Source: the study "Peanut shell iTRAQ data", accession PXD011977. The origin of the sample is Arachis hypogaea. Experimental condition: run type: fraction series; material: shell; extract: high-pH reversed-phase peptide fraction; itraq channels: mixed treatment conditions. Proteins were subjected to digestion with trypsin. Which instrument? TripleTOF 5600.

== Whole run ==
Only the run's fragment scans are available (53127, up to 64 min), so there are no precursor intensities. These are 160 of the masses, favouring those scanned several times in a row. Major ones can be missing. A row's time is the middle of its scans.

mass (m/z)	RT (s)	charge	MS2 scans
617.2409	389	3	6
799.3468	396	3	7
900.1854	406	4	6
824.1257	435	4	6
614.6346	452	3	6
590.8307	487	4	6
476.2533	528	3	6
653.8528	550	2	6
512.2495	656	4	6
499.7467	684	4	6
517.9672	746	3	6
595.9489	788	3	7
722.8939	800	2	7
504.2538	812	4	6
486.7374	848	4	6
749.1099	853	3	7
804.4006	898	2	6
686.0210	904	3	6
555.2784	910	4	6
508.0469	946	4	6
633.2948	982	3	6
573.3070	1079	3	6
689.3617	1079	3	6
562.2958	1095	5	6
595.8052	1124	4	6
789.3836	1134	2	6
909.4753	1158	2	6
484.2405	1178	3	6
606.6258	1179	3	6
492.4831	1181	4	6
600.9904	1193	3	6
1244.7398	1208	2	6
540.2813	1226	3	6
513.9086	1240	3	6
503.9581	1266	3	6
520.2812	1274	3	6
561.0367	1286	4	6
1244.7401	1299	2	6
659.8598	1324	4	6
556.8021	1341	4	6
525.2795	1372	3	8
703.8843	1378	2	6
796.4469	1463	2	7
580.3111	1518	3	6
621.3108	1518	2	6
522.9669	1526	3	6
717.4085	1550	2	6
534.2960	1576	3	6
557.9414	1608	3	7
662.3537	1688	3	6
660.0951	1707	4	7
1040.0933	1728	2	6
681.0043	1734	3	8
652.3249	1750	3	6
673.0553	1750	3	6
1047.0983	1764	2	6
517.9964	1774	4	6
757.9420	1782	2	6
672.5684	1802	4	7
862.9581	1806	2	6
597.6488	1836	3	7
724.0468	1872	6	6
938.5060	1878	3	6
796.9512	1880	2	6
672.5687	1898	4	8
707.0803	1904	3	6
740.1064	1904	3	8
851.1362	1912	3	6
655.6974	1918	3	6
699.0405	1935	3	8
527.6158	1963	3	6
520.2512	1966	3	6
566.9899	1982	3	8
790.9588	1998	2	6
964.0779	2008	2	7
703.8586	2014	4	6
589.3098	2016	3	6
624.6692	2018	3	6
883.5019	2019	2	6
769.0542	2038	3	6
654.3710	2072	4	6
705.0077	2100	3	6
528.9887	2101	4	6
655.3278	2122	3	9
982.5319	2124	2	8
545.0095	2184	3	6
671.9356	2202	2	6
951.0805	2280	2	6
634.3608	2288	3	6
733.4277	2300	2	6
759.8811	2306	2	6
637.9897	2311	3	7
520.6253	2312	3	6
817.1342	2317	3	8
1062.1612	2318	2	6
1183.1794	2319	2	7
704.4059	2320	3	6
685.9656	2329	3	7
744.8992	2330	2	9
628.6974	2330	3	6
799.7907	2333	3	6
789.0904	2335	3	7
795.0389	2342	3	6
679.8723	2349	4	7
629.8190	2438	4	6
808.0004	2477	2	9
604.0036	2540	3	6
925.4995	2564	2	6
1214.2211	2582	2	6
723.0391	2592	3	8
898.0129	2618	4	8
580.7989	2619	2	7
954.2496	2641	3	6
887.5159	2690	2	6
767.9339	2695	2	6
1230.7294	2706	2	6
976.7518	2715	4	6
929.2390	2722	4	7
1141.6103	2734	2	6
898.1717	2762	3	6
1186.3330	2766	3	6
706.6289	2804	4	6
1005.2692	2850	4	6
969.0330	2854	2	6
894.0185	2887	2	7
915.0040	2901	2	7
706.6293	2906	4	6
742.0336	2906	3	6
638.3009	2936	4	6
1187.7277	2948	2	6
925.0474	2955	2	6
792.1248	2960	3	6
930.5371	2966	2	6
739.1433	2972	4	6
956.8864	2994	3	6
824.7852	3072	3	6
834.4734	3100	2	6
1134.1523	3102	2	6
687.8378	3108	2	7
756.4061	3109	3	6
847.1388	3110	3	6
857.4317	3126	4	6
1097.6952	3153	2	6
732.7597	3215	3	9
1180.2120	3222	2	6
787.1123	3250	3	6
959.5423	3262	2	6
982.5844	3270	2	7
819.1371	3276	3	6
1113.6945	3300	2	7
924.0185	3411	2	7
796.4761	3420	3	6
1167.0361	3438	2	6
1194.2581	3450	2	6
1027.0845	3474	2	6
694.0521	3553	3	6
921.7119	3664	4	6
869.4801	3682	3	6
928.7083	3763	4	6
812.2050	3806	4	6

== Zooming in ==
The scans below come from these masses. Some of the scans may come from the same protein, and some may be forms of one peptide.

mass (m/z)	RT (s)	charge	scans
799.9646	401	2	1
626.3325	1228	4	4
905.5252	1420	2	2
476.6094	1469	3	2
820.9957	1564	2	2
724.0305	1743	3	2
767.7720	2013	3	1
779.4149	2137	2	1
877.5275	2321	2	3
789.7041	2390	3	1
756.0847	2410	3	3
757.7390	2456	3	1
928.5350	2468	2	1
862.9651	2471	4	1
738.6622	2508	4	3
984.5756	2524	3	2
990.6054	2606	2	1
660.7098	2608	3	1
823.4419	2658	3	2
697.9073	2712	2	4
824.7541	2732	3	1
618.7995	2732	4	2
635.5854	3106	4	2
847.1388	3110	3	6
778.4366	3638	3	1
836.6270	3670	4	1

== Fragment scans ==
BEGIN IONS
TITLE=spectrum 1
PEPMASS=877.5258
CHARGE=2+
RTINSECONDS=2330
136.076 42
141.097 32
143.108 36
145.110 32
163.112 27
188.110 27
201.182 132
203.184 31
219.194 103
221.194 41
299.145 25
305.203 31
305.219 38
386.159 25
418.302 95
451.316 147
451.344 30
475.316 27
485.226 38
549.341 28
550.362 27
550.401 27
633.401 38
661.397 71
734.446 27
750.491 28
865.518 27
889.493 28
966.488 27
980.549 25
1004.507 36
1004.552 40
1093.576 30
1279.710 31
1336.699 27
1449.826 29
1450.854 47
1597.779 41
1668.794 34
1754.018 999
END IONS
Assignments: [(451.316, "y1"), (750.491, "y4"), (865.518, "y5"), (980.549, "y6"), (1279.710, "y8"), (418.302, "b1"), (475.316, "b2"), (661.397, "b3"), (889.493, "b5"), (1004.552, "b6"), (633.401, "a3"), (1754.018, "precursor")]
Possible peptides:
#1 [+304.2054]-LGWIDDSIVK[+304.2054] | 0.99
Protein: 3-dehydroquinate synthase, chloroplastic (Ahy_Scaffold1g107126, A0A444WUN5)

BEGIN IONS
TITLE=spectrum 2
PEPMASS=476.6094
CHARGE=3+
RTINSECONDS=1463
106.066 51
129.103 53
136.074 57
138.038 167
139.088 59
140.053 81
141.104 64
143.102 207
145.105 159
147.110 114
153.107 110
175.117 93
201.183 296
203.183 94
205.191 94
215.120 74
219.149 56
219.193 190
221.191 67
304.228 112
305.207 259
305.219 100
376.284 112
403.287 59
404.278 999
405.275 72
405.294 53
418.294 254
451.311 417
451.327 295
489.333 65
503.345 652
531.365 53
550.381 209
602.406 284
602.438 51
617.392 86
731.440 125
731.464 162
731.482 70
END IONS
Assignments: none
Possible peptides: unknown

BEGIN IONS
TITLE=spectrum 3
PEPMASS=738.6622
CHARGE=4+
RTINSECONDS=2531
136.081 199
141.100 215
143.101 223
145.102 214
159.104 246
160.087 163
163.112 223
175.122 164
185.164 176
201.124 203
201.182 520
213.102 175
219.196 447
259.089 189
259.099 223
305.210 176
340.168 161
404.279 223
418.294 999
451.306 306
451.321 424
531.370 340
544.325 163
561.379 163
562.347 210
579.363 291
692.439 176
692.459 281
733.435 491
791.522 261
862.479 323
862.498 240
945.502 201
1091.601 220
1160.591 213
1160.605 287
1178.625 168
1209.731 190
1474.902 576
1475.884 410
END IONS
Assignments: [(451.321, "y1"), (692.459, "y3"), (791.522, "y4"), (418.294, "b1"), (531.370, "b2"), (733.435, "b4"), (862.479, "b5"), (1091.601, "b7"), (1178.625, "b8"), (562.347, "y2-NH3"), (945.502, "b6-H2O"), (1160.605, "b8-H2O"), (305.210, "cleaved tag")]
Possible peptides:
#1 [+304.2054]-LLSDETQSIEQAGLANSVVIQK[+304.2054] | 0.90
Protein: UBX domain-containing protein (Ahy_B01g056071, A0A445AXX4)

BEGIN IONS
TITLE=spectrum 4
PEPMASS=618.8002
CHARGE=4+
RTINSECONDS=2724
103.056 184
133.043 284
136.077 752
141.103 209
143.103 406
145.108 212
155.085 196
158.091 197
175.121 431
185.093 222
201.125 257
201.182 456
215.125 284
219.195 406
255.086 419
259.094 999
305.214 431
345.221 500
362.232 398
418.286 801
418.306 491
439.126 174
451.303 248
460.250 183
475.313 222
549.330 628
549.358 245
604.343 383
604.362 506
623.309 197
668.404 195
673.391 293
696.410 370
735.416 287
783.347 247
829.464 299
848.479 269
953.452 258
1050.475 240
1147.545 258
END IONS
Assignments: [(175.121, "y1"), (345.221, "y3"), (460.250, "y4"), (623.309, "y5"), (783.347, "y6"), (953.452, "y8"), (1147.545, "y10"), (549.330, "b2"), (696.410, "b3"), (158.091, "y1-NH3"), (668.404, "a3"), (439.126, "internal C[+57.0215]YD"), (133.043, "immonium C(cam)"), (136.077, "immonium Y"), (305.214, "cleaved tag")]
Possible peptides:
#1 [+304.2054]-LMFC[+57.0215]PSITAPPGLC[+57.0215]YDIGR | 0.99
Protein: Uncharacterized protein (Ahy_A05g023774, A0A445D4G8)

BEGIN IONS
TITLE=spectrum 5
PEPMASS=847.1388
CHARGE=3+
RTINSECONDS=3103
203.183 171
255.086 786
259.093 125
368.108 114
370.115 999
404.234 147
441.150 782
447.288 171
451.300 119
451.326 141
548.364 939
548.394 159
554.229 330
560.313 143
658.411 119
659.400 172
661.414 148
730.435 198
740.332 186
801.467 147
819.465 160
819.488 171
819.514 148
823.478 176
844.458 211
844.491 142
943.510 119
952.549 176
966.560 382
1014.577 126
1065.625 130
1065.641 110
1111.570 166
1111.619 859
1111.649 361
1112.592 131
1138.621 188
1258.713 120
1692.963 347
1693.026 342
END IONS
Assignments: [(560.313, "y6"), (730.435, "y8"), (844.458, "y9"), (1014.577, "y11"), (1111.619, "y12"), (1258.713, "y13"), (447.288, "b2"), (661.414, "b4"), (819.488, "b6"), (966.560, "b7"), (1065.625, "b8"), (801.467, "b6-H2O")]
Possible peptides:
#1 [+304.2054]-AALTSAFVTDFPAVNGLGVSAAR | 0.99
Protein: Germin-like protein (Ahy_A09g045604, A0A445BMQ6)

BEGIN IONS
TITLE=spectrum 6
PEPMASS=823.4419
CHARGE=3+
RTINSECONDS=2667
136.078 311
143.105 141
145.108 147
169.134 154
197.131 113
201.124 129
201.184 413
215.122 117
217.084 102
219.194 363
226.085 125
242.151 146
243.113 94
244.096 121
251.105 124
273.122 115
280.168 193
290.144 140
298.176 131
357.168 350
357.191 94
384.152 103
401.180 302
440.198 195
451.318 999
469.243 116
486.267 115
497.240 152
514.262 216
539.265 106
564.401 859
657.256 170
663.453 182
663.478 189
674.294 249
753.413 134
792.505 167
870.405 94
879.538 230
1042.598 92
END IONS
Assignments: [(451.318, "y1"), (564.401, "y2"), (663.478, "y3"), (792.505, "y4"), (879.538, "y5"), (1042.598, "y6"), (273.122, "b3"), (401.180, "b4"), (514.262, "b5"), (674.294, "b6"), (870.405, "b8"), (384.152, "b4-NH3"), (497.240, "b5-NH3"), (657.256, "b6-NH3"), (486.267, "a5"), (201.124, "internal VT"), (217.084, "internal SE"), (242.151, "internal QI"), (251.105, "internal YS"), (298.176, "internal PVT"), (136.078, "immonium Y")]
Possible peptides:
#1 TGNQIC[+57.0215]PVTVLQDYSEVIK[+304.2054] | 0.99
Protein: Uncharacterized protein (Ahy_A05g023774, A0A445D4G8)

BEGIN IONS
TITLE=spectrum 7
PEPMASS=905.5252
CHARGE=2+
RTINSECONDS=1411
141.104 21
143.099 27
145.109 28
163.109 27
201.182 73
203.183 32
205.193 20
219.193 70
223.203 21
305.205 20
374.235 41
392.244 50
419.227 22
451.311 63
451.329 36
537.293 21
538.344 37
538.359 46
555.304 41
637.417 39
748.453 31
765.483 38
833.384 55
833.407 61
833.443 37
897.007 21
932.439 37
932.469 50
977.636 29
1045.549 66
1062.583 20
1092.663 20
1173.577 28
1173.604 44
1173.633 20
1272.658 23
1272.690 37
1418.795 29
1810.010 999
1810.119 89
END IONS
Assignments: [(451.311, "y1"), (538.344, "y2"), (637.417, "y3"), (765.483, "y4"), (977.636, "y6"), (1092.663, "y7"), (1418.795, "y9"), (392.244, "b1"), (555.304, "b2"), (833.407, "b4"), (932.469, "b5"), (1045.549, "b6"), (1173.604, "b7"), (1272.690, "b8"), (748.453, "y4-NH3"), (537.293, "b2-H2O"), (897.007, "precursor-NH3(2+)"), (1810.010, "precursor")]
Possible peptides:
#1 [+304.2054]-SYYDVLQVSK[+304.2054] | 0.99
Protein: DnaJ protein ERDJ3B (DS421_19g642710, A0A6B9V5S8)

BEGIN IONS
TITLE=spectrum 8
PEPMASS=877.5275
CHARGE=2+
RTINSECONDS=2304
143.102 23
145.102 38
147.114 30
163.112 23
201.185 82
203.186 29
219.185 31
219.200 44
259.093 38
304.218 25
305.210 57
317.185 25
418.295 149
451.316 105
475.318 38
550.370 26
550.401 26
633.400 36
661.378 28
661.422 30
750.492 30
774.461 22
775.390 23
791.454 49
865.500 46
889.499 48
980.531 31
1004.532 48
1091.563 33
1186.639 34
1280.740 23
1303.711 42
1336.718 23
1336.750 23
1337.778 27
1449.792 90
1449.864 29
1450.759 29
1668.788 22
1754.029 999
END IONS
The same precursor as scan 1 and at about the same time. Shared peaks include that scan's b1, b2, b5, b6, y1 and y4.
Assignments: [(451.316, "y1"), (750.492, "y4"), (1336.750, "y9"), (418.295, "b1"), (475.318, "b2"), (889.499, "b5"), (1004.532, "b6"), (1091.563, "b7"), (1303.711, "b9"), (1186.639, "b8-H2O"), (633.400, "a3"), (1754.029, "precursor"), (305.210, "cleaved tag")]
Possible peptides:
#1 [+304.2054]-LGWIDDSIVK[+304.2054] | 0.99
Protein: 3-dehydroquinate synthase, chloroplastic (Ahy_Scaffold1g107126, A0A444WUN5)

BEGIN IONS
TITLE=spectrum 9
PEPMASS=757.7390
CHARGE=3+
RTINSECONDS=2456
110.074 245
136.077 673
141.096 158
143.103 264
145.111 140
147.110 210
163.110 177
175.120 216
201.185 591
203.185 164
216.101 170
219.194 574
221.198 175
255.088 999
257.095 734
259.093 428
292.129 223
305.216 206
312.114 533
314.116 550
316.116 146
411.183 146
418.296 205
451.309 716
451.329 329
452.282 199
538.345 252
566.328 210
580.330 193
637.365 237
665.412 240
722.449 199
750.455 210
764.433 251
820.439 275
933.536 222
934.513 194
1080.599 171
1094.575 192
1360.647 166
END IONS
Assignments: [(538.345, "y2"), (452.282, "b1"), (580.330, "b2"), (637.365, "b3"), (750.455, "b4"), (1094.575, "b7"), (820.439, "b5-NH3"), (722.449, "a4"), (136.077, "immonium Y")]
Possible peptides:
#1 [+304.2054]-FQGISQEAYELYSK[+304.2054] | 0.90
Protein: Protein FATTY ACID EXPORT 3 (Ahy_A04g018754, A0A445DEH9)

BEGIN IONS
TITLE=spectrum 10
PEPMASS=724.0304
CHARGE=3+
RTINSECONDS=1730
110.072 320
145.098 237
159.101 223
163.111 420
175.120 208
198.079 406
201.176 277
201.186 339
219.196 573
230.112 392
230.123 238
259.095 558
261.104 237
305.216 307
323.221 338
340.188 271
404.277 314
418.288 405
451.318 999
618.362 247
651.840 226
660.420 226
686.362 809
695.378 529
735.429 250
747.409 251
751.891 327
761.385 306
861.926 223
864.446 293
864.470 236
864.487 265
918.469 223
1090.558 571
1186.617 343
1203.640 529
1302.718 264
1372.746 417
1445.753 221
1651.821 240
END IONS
Assignments: [(404.277, "b1"), (735.429, "b4"), (864.470, "b5"), (1090.558, "b7"), (1203.640, "b8"), (1302.718, "b9"), (695.378, "b10(2+)"), (1651.821, "b12"), (861.926, "b13(2+)"), (686.362, "b10-H2O(2+)"), (751.891, "b11-H2O(2+)"), (340.188, "internal PEI"), (110.072, "immonium H")]
Possible peptides:
#1 [+304.2054]-VHGHEPEIVSMMATQSL | 0.99
Protein: SUN domain-containing protein (Ahy_B01g056744, A0A445AZH4)

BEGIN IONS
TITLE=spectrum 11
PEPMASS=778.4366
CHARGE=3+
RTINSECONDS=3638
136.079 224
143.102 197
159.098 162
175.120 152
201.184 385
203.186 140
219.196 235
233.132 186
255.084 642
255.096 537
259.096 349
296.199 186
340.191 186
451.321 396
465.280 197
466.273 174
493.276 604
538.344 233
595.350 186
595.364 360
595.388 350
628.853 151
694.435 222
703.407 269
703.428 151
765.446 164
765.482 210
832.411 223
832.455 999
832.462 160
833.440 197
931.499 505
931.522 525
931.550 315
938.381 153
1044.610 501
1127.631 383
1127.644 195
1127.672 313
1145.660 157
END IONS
Assignments: [(451.321, "y1"), (538.344, "y2"), (595.364, "y3"), (694.435, "y4"), (765.482, "y5"), (493.276, "b2"), (703.407, "b4"), (832.455, "b5"), (931.522, "b6"), (1044.610, "b7"), (1145.660, "b8"), (1127.644, "b8-H2O"), (465.280, "a2")]
Possible peptides:
#1 [+304.2054]-GMPLEVITEFFAVGSK[+304.2054] | 0.99
Protein: Major facilitator superfamily (MFS) profile domain-containing protein (Ahy_A08g037780, A0A445BRW9)

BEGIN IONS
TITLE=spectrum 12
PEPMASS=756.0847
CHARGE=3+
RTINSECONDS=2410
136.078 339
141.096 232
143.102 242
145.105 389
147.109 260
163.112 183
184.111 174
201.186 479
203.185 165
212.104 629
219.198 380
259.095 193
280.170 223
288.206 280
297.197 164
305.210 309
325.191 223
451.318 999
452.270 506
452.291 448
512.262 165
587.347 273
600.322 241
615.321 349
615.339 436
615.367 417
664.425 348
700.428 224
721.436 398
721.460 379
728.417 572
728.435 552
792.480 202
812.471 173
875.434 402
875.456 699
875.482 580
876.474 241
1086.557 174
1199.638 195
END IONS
Assignments: [(451.318, "y1"), (664.425, "y4"), (721.460, "y5"), (792.480, "y6"), (615.339, "b2"), (728.435, "b3"), (875.456, "b4"), (1086.557, "b6"), (1199.638, "b7"), (452.270, "y8-NH3(2+)"), (587.347, "a2"), (700.428, "a3"), (136.078, "immonium Y"), (305.210, "cleaved tag")]
Possible peptides:
#1 [+304.2054]-FYIM[+15.9949]PNIFGAAGGGVK[+304.2054] | 0.99
Protein: Uncharacterized protein (Ahy_A05g023774, A0A445D4G8)

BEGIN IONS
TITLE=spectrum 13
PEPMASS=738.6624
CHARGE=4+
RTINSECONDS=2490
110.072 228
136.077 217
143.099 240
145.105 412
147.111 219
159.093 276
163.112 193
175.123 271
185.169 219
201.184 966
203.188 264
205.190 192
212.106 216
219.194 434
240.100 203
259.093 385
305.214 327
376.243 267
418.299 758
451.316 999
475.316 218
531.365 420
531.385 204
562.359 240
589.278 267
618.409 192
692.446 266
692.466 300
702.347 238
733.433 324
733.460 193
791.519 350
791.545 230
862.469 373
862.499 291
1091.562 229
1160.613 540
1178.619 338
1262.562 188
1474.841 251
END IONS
The same precursor as scan 3. Shared peaks include that scan's b1, b4, b5, b8, y1, y3 and y4.
Assignments: [(451.316, "y1"), (692.466, "y3"), (791.519, "y4"), (418.299, "b1"), (531.385, "b2"), (618.409, "b3"), (733.433, "b4"), (862.469, "b5"), (1178.619, "b8"), (562.359, "y2-NH3"), (1160.613, "b8-H2O"), (305.214, "cleaved tag")]
Possible peptides:
#1 [+304.2054]-LLSDETQSIEQAGLANSVVIQK[+304.2054] | 0.90
Protein: UBX domain-containing protein (Ahy_B01g056071, A0A445AXX4)

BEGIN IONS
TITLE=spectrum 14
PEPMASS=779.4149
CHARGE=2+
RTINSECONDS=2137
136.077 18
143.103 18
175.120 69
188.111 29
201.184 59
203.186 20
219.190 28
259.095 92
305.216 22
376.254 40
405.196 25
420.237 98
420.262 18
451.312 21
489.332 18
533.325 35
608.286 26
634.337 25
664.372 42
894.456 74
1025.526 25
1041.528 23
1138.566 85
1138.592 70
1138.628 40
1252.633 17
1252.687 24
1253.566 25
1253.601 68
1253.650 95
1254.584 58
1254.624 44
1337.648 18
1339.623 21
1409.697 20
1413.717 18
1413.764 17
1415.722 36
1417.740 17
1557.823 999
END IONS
Assignments: [(175.120, "y1"), (1025.526, "y8"), (1138.592, "y9"), (420.237, "b1"), (533.325, "b2"), (664.372, "b3"), (894.456, "b5"), (1041.528, "b6"), (1252.633, "b8-H2O"), (1253.601, "b8-NH3"), (1557.823, "precursor"), (305.216, "cleaved tag")]
Possible peptides:
#1 [+304.2054]-DLMTEFQTLR | 0.99
Protein: t-SNARE coiled-coil homology domain-containing protein (Ahy_B08g093737, A0A444Y6V3)

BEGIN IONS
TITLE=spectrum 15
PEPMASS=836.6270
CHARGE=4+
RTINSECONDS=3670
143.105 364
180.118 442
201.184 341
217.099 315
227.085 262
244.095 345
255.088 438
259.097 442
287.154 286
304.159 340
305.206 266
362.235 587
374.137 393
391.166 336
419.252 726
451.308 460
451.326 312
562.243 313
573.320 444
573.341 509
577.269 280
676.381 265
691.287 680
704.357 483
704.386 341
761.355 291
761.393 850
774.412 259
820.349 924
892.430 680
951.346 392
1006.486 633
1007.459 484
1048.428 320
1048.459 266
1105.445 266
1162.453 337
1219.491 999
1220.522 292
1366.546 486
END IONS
Assignments: [(304.159, "y2"), (562.243, "y4"), (691.287, "y5"), (1048.428, "y8"), (1105.445, "y9"), (1162.453, "y10"), (1219.491, "y11"), (1366.546, "y12"), (362.235, "b1"), (419.252, "b2"), (573.320, "b4"), (704.357, "b5"), (761.393, "b6"), (892.430, "b7"), (1006.486, "b8")]
Possible peptides:
#1 [+304.2054]-GGPGMGMNFQDIFSSFFGGGPMEEEEER | 0.99
Protein: DnaJ protein ERDJ3B (DS421_19g642710, A0A6B9V5S8)

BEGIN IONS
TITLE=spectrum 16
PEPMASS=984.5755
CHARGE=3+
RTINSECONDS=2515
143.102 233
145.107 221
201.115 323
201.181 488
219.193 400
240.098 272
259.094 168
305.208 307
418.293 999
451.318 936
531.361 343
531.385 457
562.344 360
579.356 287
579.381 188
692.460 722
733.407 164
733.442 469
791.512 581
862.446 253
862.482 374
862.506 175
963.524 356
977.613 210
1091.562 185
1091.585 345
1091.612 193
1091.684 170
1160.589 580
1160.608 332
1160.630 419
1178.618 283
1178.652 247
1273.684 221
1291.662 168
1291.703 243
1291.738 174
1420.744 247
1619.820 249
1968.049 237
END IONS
Same neutral mass as scan 13, at another charge and at about the same time. Shared peaks include scan 13's b1, b2, b4, b5, b8, y1 and y3.
Assignments: [(451.318, "y1"), (579.381, "y2"), (692.460, "y3"), (977.613, "y6"), (1091.684, "y7"), (418.293, "b1"), (531.385, "b2"), (733.442, "b4"), (862.482, "b5"), (963.524, "b6"), (1091.585, "b7"), (1178.618, "b8"), (1291.703, "b9"), (1420.744, "b10"), (1619.820, "b12"), (562.344, "y2-NH3"), (1160.608, "b8-H2O"), (1273.684, "b9-H2O")]
Possible peptides:
#1 [+304.2054]-LLSDETQSIEQAGLANSVVIQK[+304.2054] | 0.99
Protein: UBX domain-containing protein (Ahy_B01g056071, A0A445AXX4)

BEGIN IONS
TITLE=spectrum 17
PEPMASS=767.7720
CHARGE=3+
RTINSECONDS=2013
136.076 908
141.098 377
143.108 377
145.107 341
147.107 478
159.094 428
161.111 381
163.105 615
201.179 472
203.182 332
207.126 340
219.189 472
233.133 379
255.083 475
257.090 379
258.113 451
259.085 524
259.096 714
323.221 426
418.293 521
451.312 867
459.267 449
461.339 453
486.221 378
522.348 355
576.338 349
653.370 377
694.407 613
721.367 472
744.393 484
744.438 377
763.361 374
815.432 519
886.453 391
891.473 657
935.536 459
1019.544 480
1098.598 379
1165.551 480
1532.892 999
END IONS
Assignments: none
Possible peptides: none found

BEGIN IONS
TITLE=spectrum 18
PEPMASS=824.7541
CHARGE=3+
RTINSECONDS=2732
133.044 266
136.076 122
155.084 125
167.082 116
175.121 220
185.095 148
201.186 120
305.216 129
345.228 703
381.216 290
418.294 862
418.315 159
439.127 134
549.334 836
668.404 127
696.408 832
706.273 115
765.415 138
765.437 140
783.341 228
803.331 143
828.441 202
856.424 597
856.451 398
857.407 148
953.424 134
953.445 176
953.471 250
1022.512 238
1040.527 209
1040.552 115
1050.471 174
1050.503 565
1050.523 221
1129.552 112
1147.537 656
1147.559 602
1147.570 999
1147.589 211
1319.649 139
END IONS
Same neutral mass as scan 4, in a different charge state and at about the same time. Recurring here: scan 4's b2, b3, y1, y3, y6, y8 and y10.
Assignments: [(175.121, "y1"), (345.228, "y3"), (783.341, "y6"), (953.445, "y8"), (1050.503, "y9"), (1147.559, "y10"), (1319.649, "y12"), (418.294, "b1"), (549.334, "b2"), (696.408, "b3"), (856.424, "b4"), (953.471, "b5"), (1040.527, "b6"), (1129.552, "y10-H2O"), (1022.512, "b6-H2O"), (668.404, "a3"), (828.441, "a4"), (439.127, "internal C[+57.0215]YD"), (133.044, "immonium C(cam)"), (136.076, "immonium Y")]
Possible peptides:
#1 [+304.2054]-LMFC[+57.0215]PSITAPPGLC[+57.0215]YDIGR | 0.99
Protein: Uncharacterized protein (Ahy_A05g023774, A0A445D4G8)

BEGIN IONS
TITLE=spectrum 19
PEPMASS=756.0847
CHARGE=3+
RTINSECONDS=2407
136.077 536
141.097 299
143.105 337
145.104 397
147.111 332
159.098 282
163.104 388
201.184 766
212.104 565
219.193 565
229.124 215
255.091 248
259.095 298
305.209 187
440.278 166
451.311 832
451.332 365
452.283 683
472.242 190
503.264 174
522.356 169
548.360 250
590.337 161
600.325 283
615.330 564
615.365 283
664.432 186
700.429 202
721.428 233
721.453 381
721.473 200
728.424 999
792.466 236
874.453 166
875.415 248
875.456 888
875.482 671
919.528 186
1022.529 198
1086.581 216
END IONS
The same precursor as scan 12 and at about the same time. Recurring here: that scan's b3, b4, b6, y1, y4 and y5.
Assignments: [(451.311, "y1"), (664.432, "y4"), (721.453, "y5"), (452.283, "b1"), (728.424, "b3"), (875.456, "b4"), (1086.581, "b6"), (700.429, "a3"), (136.077, "immonium Y")]
Possible peptides:
#1 [+304.2054]-FYIM[+15.9949]PNIFGAAGGGVK[+304.2054] | 0.90
Protein: Uncharacterized protein (Ahy_A05g023774, A0A445D4G8)

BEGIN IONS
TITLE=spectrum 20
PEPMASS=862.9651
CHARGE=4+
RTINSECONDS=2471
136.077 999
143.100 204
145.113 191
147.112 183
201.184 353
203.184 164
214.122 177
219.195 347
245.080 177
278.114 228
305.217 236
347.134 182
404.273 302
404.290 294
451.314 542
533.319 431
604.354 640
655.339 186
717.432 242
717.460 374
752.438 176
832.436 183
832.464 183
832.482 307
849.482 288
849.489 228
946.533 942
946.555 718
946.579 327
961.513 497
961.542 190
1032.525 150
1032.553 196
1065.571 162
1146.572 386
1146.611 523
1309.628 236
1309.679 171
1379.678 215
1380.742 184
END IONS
Assignments: [(451.314, "y1"), (752.438, "y4"), (849.489, "y5"), (946.555, "y6"), (404.273, "b1"), (533.319, "b2"), (604.354, "b3"), (717.432, "b4"), (832.464, "b5"), (961.513, "b6"), (1032.553, "b7"), (1146.611, "b8"), (1309.679, "b9"), (136.077, "immonium Y")]
Possible peptides:
#1 [+304.2054]-VEAIDEANYAYNYSVVGGVALPPTAEK[+304.2054] | 0.99
Protein: Ara h 8 allergen isoform 3 (B1PYZ4)

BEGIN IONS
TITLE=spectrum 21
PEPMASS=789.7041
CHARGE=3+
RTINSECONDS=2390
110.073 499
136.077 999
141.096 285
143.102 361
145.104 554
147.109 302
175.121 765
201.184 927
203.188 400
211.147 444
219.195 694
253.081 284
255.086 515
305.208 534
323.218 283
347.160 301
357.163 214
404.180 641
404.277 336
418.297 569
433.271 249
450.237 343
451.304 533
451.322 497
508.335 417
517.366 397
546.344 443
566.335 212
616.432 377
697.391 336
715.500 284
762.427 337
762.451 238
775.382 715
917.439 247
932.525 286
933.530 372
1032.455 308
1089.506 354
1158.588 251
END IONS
Assignments: [(175.121, "y1"), (917.439, "y8"), (1032.455, "y9"), (697.391, "b4"), (136.077, "immonium Y")]
Possible peptides:
#1 [+304.2054]-TAYGYNDVFDEPAMGWAR | 0.80
#2 other | 0.20
Protein: Glycosyltransferase (Ahy_A03g016568, A0A445E3P5), if the peptide is right

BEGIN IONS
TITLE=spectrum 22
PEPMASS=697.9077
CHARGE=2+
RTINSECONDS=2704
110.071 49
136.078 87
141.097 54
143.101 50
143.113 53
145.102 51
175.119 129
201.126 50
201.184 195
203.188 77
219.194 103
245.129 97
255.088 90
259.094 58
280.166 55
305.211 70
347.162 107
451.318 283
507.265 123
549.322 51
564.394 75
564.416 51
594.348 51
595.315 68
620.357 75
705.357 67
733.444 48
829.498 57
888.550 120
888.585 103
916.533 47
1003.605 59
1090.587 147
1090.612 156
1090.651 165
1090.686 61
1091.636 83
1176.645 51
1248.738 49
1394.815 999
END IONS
Assignments: [(175.119, "y1"), (549.322, "y5"), (888.550, "y8"), (1003.605, "y9"), (507.265, "b2"), (620.357, "b3"), (733.444, "b4"), (305.211, "cleaved tag")]
Possible peptides:
#1 [+304.2054]-SDLLLAFGVR | 0.90
Protein: Acetolactate synthase (Ahy_A08g041222, A0A445C208)

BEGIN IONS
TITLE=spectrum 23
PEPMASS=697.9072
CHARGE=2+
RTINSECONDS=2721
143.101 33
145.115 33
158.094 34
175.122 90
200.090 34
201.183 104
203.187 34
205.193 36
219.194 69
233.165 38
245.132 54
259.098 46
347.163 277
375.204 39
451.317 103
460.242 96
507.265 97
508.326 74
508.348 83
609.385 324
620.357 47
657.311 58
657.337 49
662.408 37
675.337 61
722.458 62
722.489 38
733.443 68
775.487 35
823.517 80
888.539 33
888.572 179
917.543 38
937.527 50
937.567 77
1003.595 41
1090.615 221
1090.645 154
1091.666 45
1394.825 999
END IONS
The same precursor as scan 22 and at about the same time. The peaks in common include that scan's b2, b3, b4, y1 and y9.
Assignments: [(175.122, "y1"), (662.408, "y6"), (775.487, "y7"), (888.572, "y8"), (1003.595, "y9"), (507.265, "b2"), (620.357, "b3"), (733.443, "b4"), (158.094, "y1-NH3")]
Possible peptides:
#1 [+304.2054]-SDLLLAFGVR | 0.99
Protein: Acetolactate synthase (Ahy_A08g041222, A0A445C208)

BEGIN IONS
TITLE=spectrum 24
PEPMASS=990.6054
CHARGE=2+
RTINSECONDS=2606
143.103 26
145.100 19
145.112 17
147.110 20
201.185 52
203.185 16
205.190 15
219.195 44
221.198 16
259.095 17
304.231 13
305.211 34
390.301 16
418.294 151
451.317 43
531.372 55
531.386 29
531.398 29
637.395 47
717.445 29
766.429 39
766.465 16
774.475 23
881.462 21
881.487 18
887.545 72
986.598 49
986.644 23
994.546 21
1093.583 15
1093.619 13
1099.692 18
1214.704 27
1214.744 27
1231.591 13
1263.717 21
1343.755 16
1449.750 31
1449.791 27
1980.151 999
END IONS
Assignments: [(451.317, "y1"), (637.395, "y2"), (766.429, "y3"), (881.462, "y4"), (994.546, "y5"), (1093.619, "y6"), (1263.717, "y8"), (1449.791, "y10"), (418.294, "b1"), (531.386, "b2"), (717.445, "b4"), (774.475, "b5"), (887.545, "b6"), (1099.692, "b8"), (1214.744, "b9"), (1343.755, "b10"), (390.301, "a1"), (1980.151, "precursor"), (305.211, "cleaved tag")]
Possible peptides:
#1 [+304.2054]-IIGEGLVIDEWK[+304.2054] | 0.99
Protein: MSP domain-containing protein (Ahy_A02g005812, A0A445E840)

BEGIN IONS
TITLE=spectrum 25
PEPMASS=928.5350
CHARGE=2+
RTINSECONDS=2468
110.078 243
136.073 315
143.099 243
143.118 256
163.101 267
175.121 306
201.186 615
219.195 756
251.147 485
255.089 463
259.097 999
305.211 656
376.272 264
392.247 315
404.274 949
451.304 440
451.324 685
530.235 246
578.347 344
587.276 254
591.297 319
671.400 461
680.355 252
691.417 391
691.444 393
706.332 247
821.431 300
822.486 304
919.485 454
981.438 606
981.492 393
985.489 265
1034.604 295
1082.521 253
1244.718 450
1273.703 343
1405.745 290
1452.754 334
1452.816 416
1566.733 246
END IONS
Assignments: [(451.324, "y1"), (671.400, "y3"), (1452.754, "y10"), (404.274, "b1"), (578.347, "b3"), (691.417, "b4"), (822.486, "b5"), (1405.745, "b10"), (136.073, "immonium Y"), (305.211, "cleaved tag")]
Possible peptides:
#1 [+304.2054]-VSSLMYSLGYK[+304.2054] | 0.99
Protein: Phytanoyl-CoA dioxygenase (Ahy_B04g070811, A0A444ZJ21)

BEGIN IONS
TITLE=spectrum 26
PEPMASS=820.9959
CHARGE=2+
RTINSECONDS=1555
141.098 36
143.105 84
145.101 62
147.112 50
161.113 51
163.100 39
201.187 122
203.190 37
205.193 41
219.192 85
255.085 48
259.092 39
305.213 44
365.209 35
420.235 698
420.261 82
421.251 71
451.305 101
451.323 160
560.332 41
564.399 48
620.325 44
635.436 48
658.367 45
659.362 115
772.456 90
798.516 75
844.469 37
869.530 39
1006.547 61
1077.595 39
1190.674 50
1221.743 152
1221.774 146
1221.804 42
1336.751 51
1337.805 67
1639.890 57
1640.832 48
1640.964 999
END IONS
Assignments: [(451.323, "y1"), (564.399, "y2"), (635.436, "y3"), (798.516, "y4"), (869.530, "y5"), (1221.743, "y9"), (420.235, "b1"), (659.362, "b4"), (772.456, "b5"), (1006.547, "b7"), (1077.595, "b8"), (1190.674, "b9"), (560.332, "a3"), (305.213, "cleaved tag")]
Possible peptides:
#1 [+304.2054]-DPAALAYAIK[+304.2054] | 0.99
Protein: 3-dehydroquinate synthase, chloroplastic (Ahy_Scaffold1g107126, A0A444WUN5)

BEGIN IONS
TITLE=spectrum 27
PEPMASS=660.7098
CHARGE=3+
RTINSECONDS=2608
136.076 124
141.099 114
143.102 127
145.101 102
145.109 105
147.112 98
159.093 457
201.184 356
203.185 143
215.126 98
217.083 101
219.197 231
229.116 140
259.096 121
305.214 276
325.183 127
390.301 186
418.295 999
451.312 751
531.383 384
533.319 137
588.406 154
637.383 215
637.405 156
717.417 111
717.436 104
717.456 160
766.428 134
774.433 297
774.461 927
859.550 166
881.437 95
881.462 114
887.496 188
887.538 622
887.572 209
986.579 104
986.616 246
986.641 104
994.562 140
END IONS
The same neutral mass as scan 24, in a different charge state and at about the same time. The peaks in common include that scan's b4, b5, b6, y1, y2, y3, y4 and y5.
Assignments: [(451.312, "y1"), (637.405, "y2"), (766.428, "y3"), (881.462, "y4"), (994.562, "y5"), (418.295, "b1"), (531.383, "b2"), (588.406, "b3"), (717.436, "b4"), (774.461, "b5"), (887.538, "b6"), (986.616, "b7"), (390.301, "a1"), (859.550, "a6"), (229.116, "internal ID"), (159.093, "immonium W")]
Possible peptides:
#1 [+304.2054]-IIGEGLVIDEWK[+304.2054] | 0.99
Protein: MSP domain-containing protein (Ahy_A02g005812, A0A445E840)

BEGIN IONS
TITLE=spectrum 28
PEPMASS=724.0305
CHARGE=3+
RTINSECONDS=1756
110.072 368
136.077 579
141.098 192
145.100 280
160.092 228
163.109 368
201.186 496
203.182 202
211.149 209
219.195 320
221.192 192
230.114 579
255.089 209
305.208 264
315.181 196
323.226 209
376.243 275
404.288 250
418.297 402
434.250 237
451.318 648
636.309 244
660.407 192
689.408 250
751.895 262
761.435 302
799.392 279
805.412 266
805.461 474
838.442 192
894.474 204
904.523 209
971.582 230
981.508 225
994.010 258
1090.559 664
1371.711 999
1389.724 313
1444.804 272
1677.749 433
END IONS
Assignments: [(404.288, "b1"), (1090.559, "b7"), (1389.724, "b10"), (1371.711, "b10-H2O"), (751.895, "b11-H2O(2+)"), (110.072, "immonium H")]
Possible peptides:
#1 [+304.2054]-VHGHEPEIVSMMATQSL | 0.60
#2 other | 0.40
Protein: SUN domain-containing protein (Ahy_B01g056744, A0A445AZH4), if the peptide is right

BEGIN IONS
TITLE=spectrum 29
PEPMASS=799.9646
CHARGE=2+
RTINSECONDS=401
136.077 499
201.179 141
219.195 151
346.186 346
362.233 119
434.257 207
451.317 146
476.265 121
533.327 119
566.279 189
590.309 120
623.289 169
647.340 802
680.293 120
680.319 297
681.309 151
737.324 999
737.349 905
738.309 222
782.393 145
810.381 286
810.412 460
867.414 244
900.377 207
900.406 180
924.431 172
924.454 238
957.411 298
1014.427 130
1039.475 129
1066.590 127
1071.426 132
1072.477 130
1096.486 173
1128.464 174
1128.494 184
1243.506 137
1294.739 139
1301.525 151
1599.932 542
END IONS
Assignments: [(451.317, "y1"), (1066.590, "y7"), (434.257, "b1"), (533.327, "b2")]
Possible peptides:
#1 [+304.2054]-EVSGQETIK[+304.2054] | 0.60
#2 other | 0.40
Protein: Proteasome subunit alpha type (Ahy_A01g003955, A0A445EUM0), if the peptide is right

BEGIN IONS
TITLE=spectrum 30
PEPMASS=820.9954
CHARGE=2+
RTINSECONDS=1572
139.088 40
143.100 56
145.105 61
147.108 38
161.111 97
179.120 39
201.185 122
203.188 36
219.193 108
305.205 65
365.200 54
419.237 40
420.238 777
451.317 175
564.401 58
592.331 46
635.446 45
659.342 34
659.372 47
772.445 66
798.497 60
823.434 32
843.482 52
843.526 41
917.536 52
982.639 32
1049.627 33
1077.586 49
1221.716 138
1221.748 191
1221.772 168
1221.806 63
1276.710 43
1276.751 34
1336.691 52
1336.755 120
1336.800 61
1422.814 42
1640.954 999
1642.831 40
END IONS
Same precursor as scan 26 and at about the same time. Shared peaks include that scan's b1, b4, b5, b8, y1, y2, y3 and y9.
Assignments: [(451.317, "y1"), (564.401, "y2"), (635.446, "y3"), (798.497, "y4"), (982.639, "y6"), (1221.748, "y9"), (420.238, "b1"), (659.372, "b4"), (772.445, "b5"), (843.482, "b6"), (1077.586, "b8")]
Possible peptides:
#1 [+304.2054]-DPAALAYAIK[+304.2054] | 0.99
Protein: 3-dehydroquinate synthase, chloroplastic (Ahy_Scaffold1g107126, A0A444WUN5)

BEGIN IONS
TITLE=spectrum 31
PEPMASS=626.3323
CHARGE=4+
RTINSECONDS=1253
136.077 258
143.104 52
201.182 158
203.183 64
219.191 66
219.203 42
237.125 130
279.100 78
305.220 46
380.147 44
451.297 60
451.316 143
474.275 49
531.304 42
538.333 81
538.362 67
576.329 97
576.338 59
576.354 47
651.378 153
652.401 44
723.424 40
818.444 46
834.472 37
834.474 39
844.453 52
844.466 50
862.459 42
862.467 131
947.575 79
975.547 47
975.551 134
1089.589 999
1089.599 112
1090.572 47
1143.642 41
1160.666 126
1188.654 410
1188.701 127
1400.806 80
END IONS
Assignments: none
Possible peptides: unassigned

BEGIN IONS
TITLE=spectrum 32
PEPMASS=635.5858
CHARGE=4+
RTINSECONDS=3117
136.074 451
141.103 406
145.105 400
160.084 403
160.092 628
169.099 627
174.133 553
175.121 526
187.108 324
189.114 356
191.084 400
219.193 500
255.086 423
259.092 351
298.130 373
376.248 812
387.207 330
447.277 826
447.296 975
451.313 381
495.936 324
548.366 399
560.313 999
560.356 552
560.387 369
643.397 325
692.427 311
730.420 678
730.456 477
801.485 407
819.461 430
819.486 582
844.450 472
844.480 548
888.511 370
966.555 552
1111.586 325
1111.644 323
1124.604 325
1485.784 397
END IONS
The same neutral mass as scan 5, at another charge and at about the same time. The peaks in common include scan 5's b2, b6, b7, y6, y8, y9 and y12.
Assignments: [(175.121, "y1"), (560.313, "y6"), (730.420, "y8"), (844.450, "y9"), (1111.644, "y12"), (376.248, "b1"), (447.296, "b2"), (819.486, "b6"), (966.555, "b7"), (643.397, "b4-H2O"), (801.485, "b6-H2O")]
Possible peptides:
#1 [+304.2054]-AALTSAFVTDFPAVNGLGVSAAR | 0.90
Protein: Germin-like protein (Ahy_A09g045604, A0A445BMQ6)

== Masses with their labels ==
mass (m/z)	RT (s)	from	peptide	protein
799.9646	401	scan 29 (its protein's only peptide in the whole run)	[+304.2054]-EVSGQETIK[+304.2054] (uncertain)	Proteasome subunit alpha type (A0A445EUM0), if the peptide is right (rests on one peptide)
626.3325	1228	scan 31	unknown	-
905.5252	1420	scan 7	[+304.2054]-SYYDVLQVSK[+304.2054]	DnaJ protein ERDJ3B (A0A6B9V5S8)
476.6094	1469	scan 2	unknown	-
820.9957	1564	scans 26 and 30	[+304.2054]-DPAALAYAIK[+304.2054]	3-dehydroquinate synthase, chloroplastic (A0A444WUN5)
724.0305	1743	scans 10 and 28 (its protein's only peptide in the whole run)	[+304.2054]-VHGHEPEIVSMMATQSL	SUN domain-containing protein (A0A445AZH4) (rests on one peptide)
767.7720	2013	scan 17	unknown	-
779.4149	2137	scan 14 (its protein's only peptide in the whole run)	[+304.2054]-DLMTEFQTLR	t-SNARE coiled-coil homology domain-containing protein (A0A444Y6V3) (rests on one peptide)
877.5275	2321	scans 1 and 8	[+304.2054]-LGWIDDSIVK[+304.2054]	3-dehydroquinate synthase, chloroplastic (A0A444WUN5)
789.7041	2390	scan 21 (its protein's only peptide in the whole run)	[+304.2054]-TAYGYNDVFDEPAMGWAR (uncertain)	Glycosyltransferase (A0A445E3P5), if the peptide is right (rests on one peptide)
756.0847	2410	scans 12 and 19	[+304.2054]-FYIM[+15.9949]PNIFGAAGGGVK[+304.2054]	Uncharacterized protein (A0A445D4G8)
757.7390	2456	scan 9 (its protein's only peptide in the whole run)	[+304.2054]-FQGISQEAYELYSK[+304.2054]	Protein FATTY ACID EXPORT 3 (A0A445DEH9) (rests on one peptide)
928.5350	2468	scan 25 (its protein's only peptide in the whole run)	[+304.2054]-VSSLMYSLGYK[+304.2054]	Phytanoyl-CoA dioxygenase (A0A444ZJ21) (rests on one peptide)
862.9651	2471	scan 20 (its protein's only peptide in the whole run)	[+304.2054]-VEAIDEANYAYNYSVVGGVALPPTAEK[+304.2054]	Ara h 8 allergen isoform 3 (B1PYZ4) (rests on one peptide)
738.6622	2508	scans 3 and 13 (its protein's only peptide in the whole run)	[+304.2054]-LLSDETQSIEQAGLANSVVIQK[+304.2054]	UBX domain-containing protein (A0A445AXX4) (rests on one peptide)
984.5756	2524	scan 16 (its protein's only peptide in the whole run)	[+304.2054]-LLSDETQSIEQAGLANSVVIQK[+304.2054]	UBX domain-containing protein (A0A445AXX4) (rests on one peptide)
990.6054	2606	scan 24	[+304.2054]-IIGEGLVIDEWK[+304.2054]	MSP domain-containing protein (A0A445E840)
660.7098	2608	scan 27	[+304.2054]-IIGEGLVIDEWK[+304.2054]	MSP domain-containing protein (A0A445E840)
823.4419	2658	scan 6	TGNQIC[+57.0215]PVTVLQDYSEVIK[+304.2054]	Uncharacterized protein (A0A445D4G8)
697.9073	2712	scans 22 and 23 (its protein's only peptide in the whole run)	[+304.2054]-SDLLLAFGVR	Acetolactate synthase (A0A445C208) (rests on one peptide)
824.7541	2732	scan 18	[+304.2054]-LMFC[+57.0215]PSITAPPGLC[+57.0215]YDIGR	Uncharacterized protein (A0A445D4G8)
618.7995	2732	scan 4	[+304.2054]-LMFC[+57.0215]PSITAPPGLC[+57.0215]YDIGR	Uncharacterized protein (A0A445D4G8)
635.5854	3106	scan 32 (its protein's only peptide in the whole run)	[+304.2054]-AALTSAFVTDFPAVNGLGVSAAR	Germin-like protein (A0A445BMQ6) (rests on one peptide)
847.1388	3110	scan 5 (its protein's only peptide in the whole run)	[+304.2054]-AALTSAFVTDFPAVNGLGVSAAR	Germin-like protein (A0A445BMQ6) (rests on one peptide)
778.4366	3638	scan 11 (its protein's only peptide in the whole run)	[+304.2054]-GMPLEVITEFFAVGSK[+304.2054]	Major facilitator superfamily (MFS) profile domain-containing protein (A0A445BRW9) (rests on one peptide)
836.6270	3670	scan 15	[+304.2054]-GGPGMGMNFQDIFSSFFGGGPMEEEEER	DnaJ protein ERDJ3B (A0A6B9V5S8)

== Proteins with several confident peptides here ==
- Scans 1, 8, 26 and 30: 2 peptides of 3-dehydroquinate synthase, chloroplastic (Ahy_Scaffold1g107126, A0A444WUN5). These scans cover residues 289-298 and 360-369 of its 441 residues.
- Scans 4, 6, 12, 18 and 19: 3 peptides of Uncharacterized protein (Ahy_A05g023774, A0A445D4G8). These scans cover residues 39-54, 58-76 and 156-174 of its 209 residues.
- Scans 7 and 15: 2 peptides of DnaJ protein ERDJ3B (DS421_19g642710, A0A6B9V5S8). These scans cover residues 29-38 and 108-135 of its 350 residues.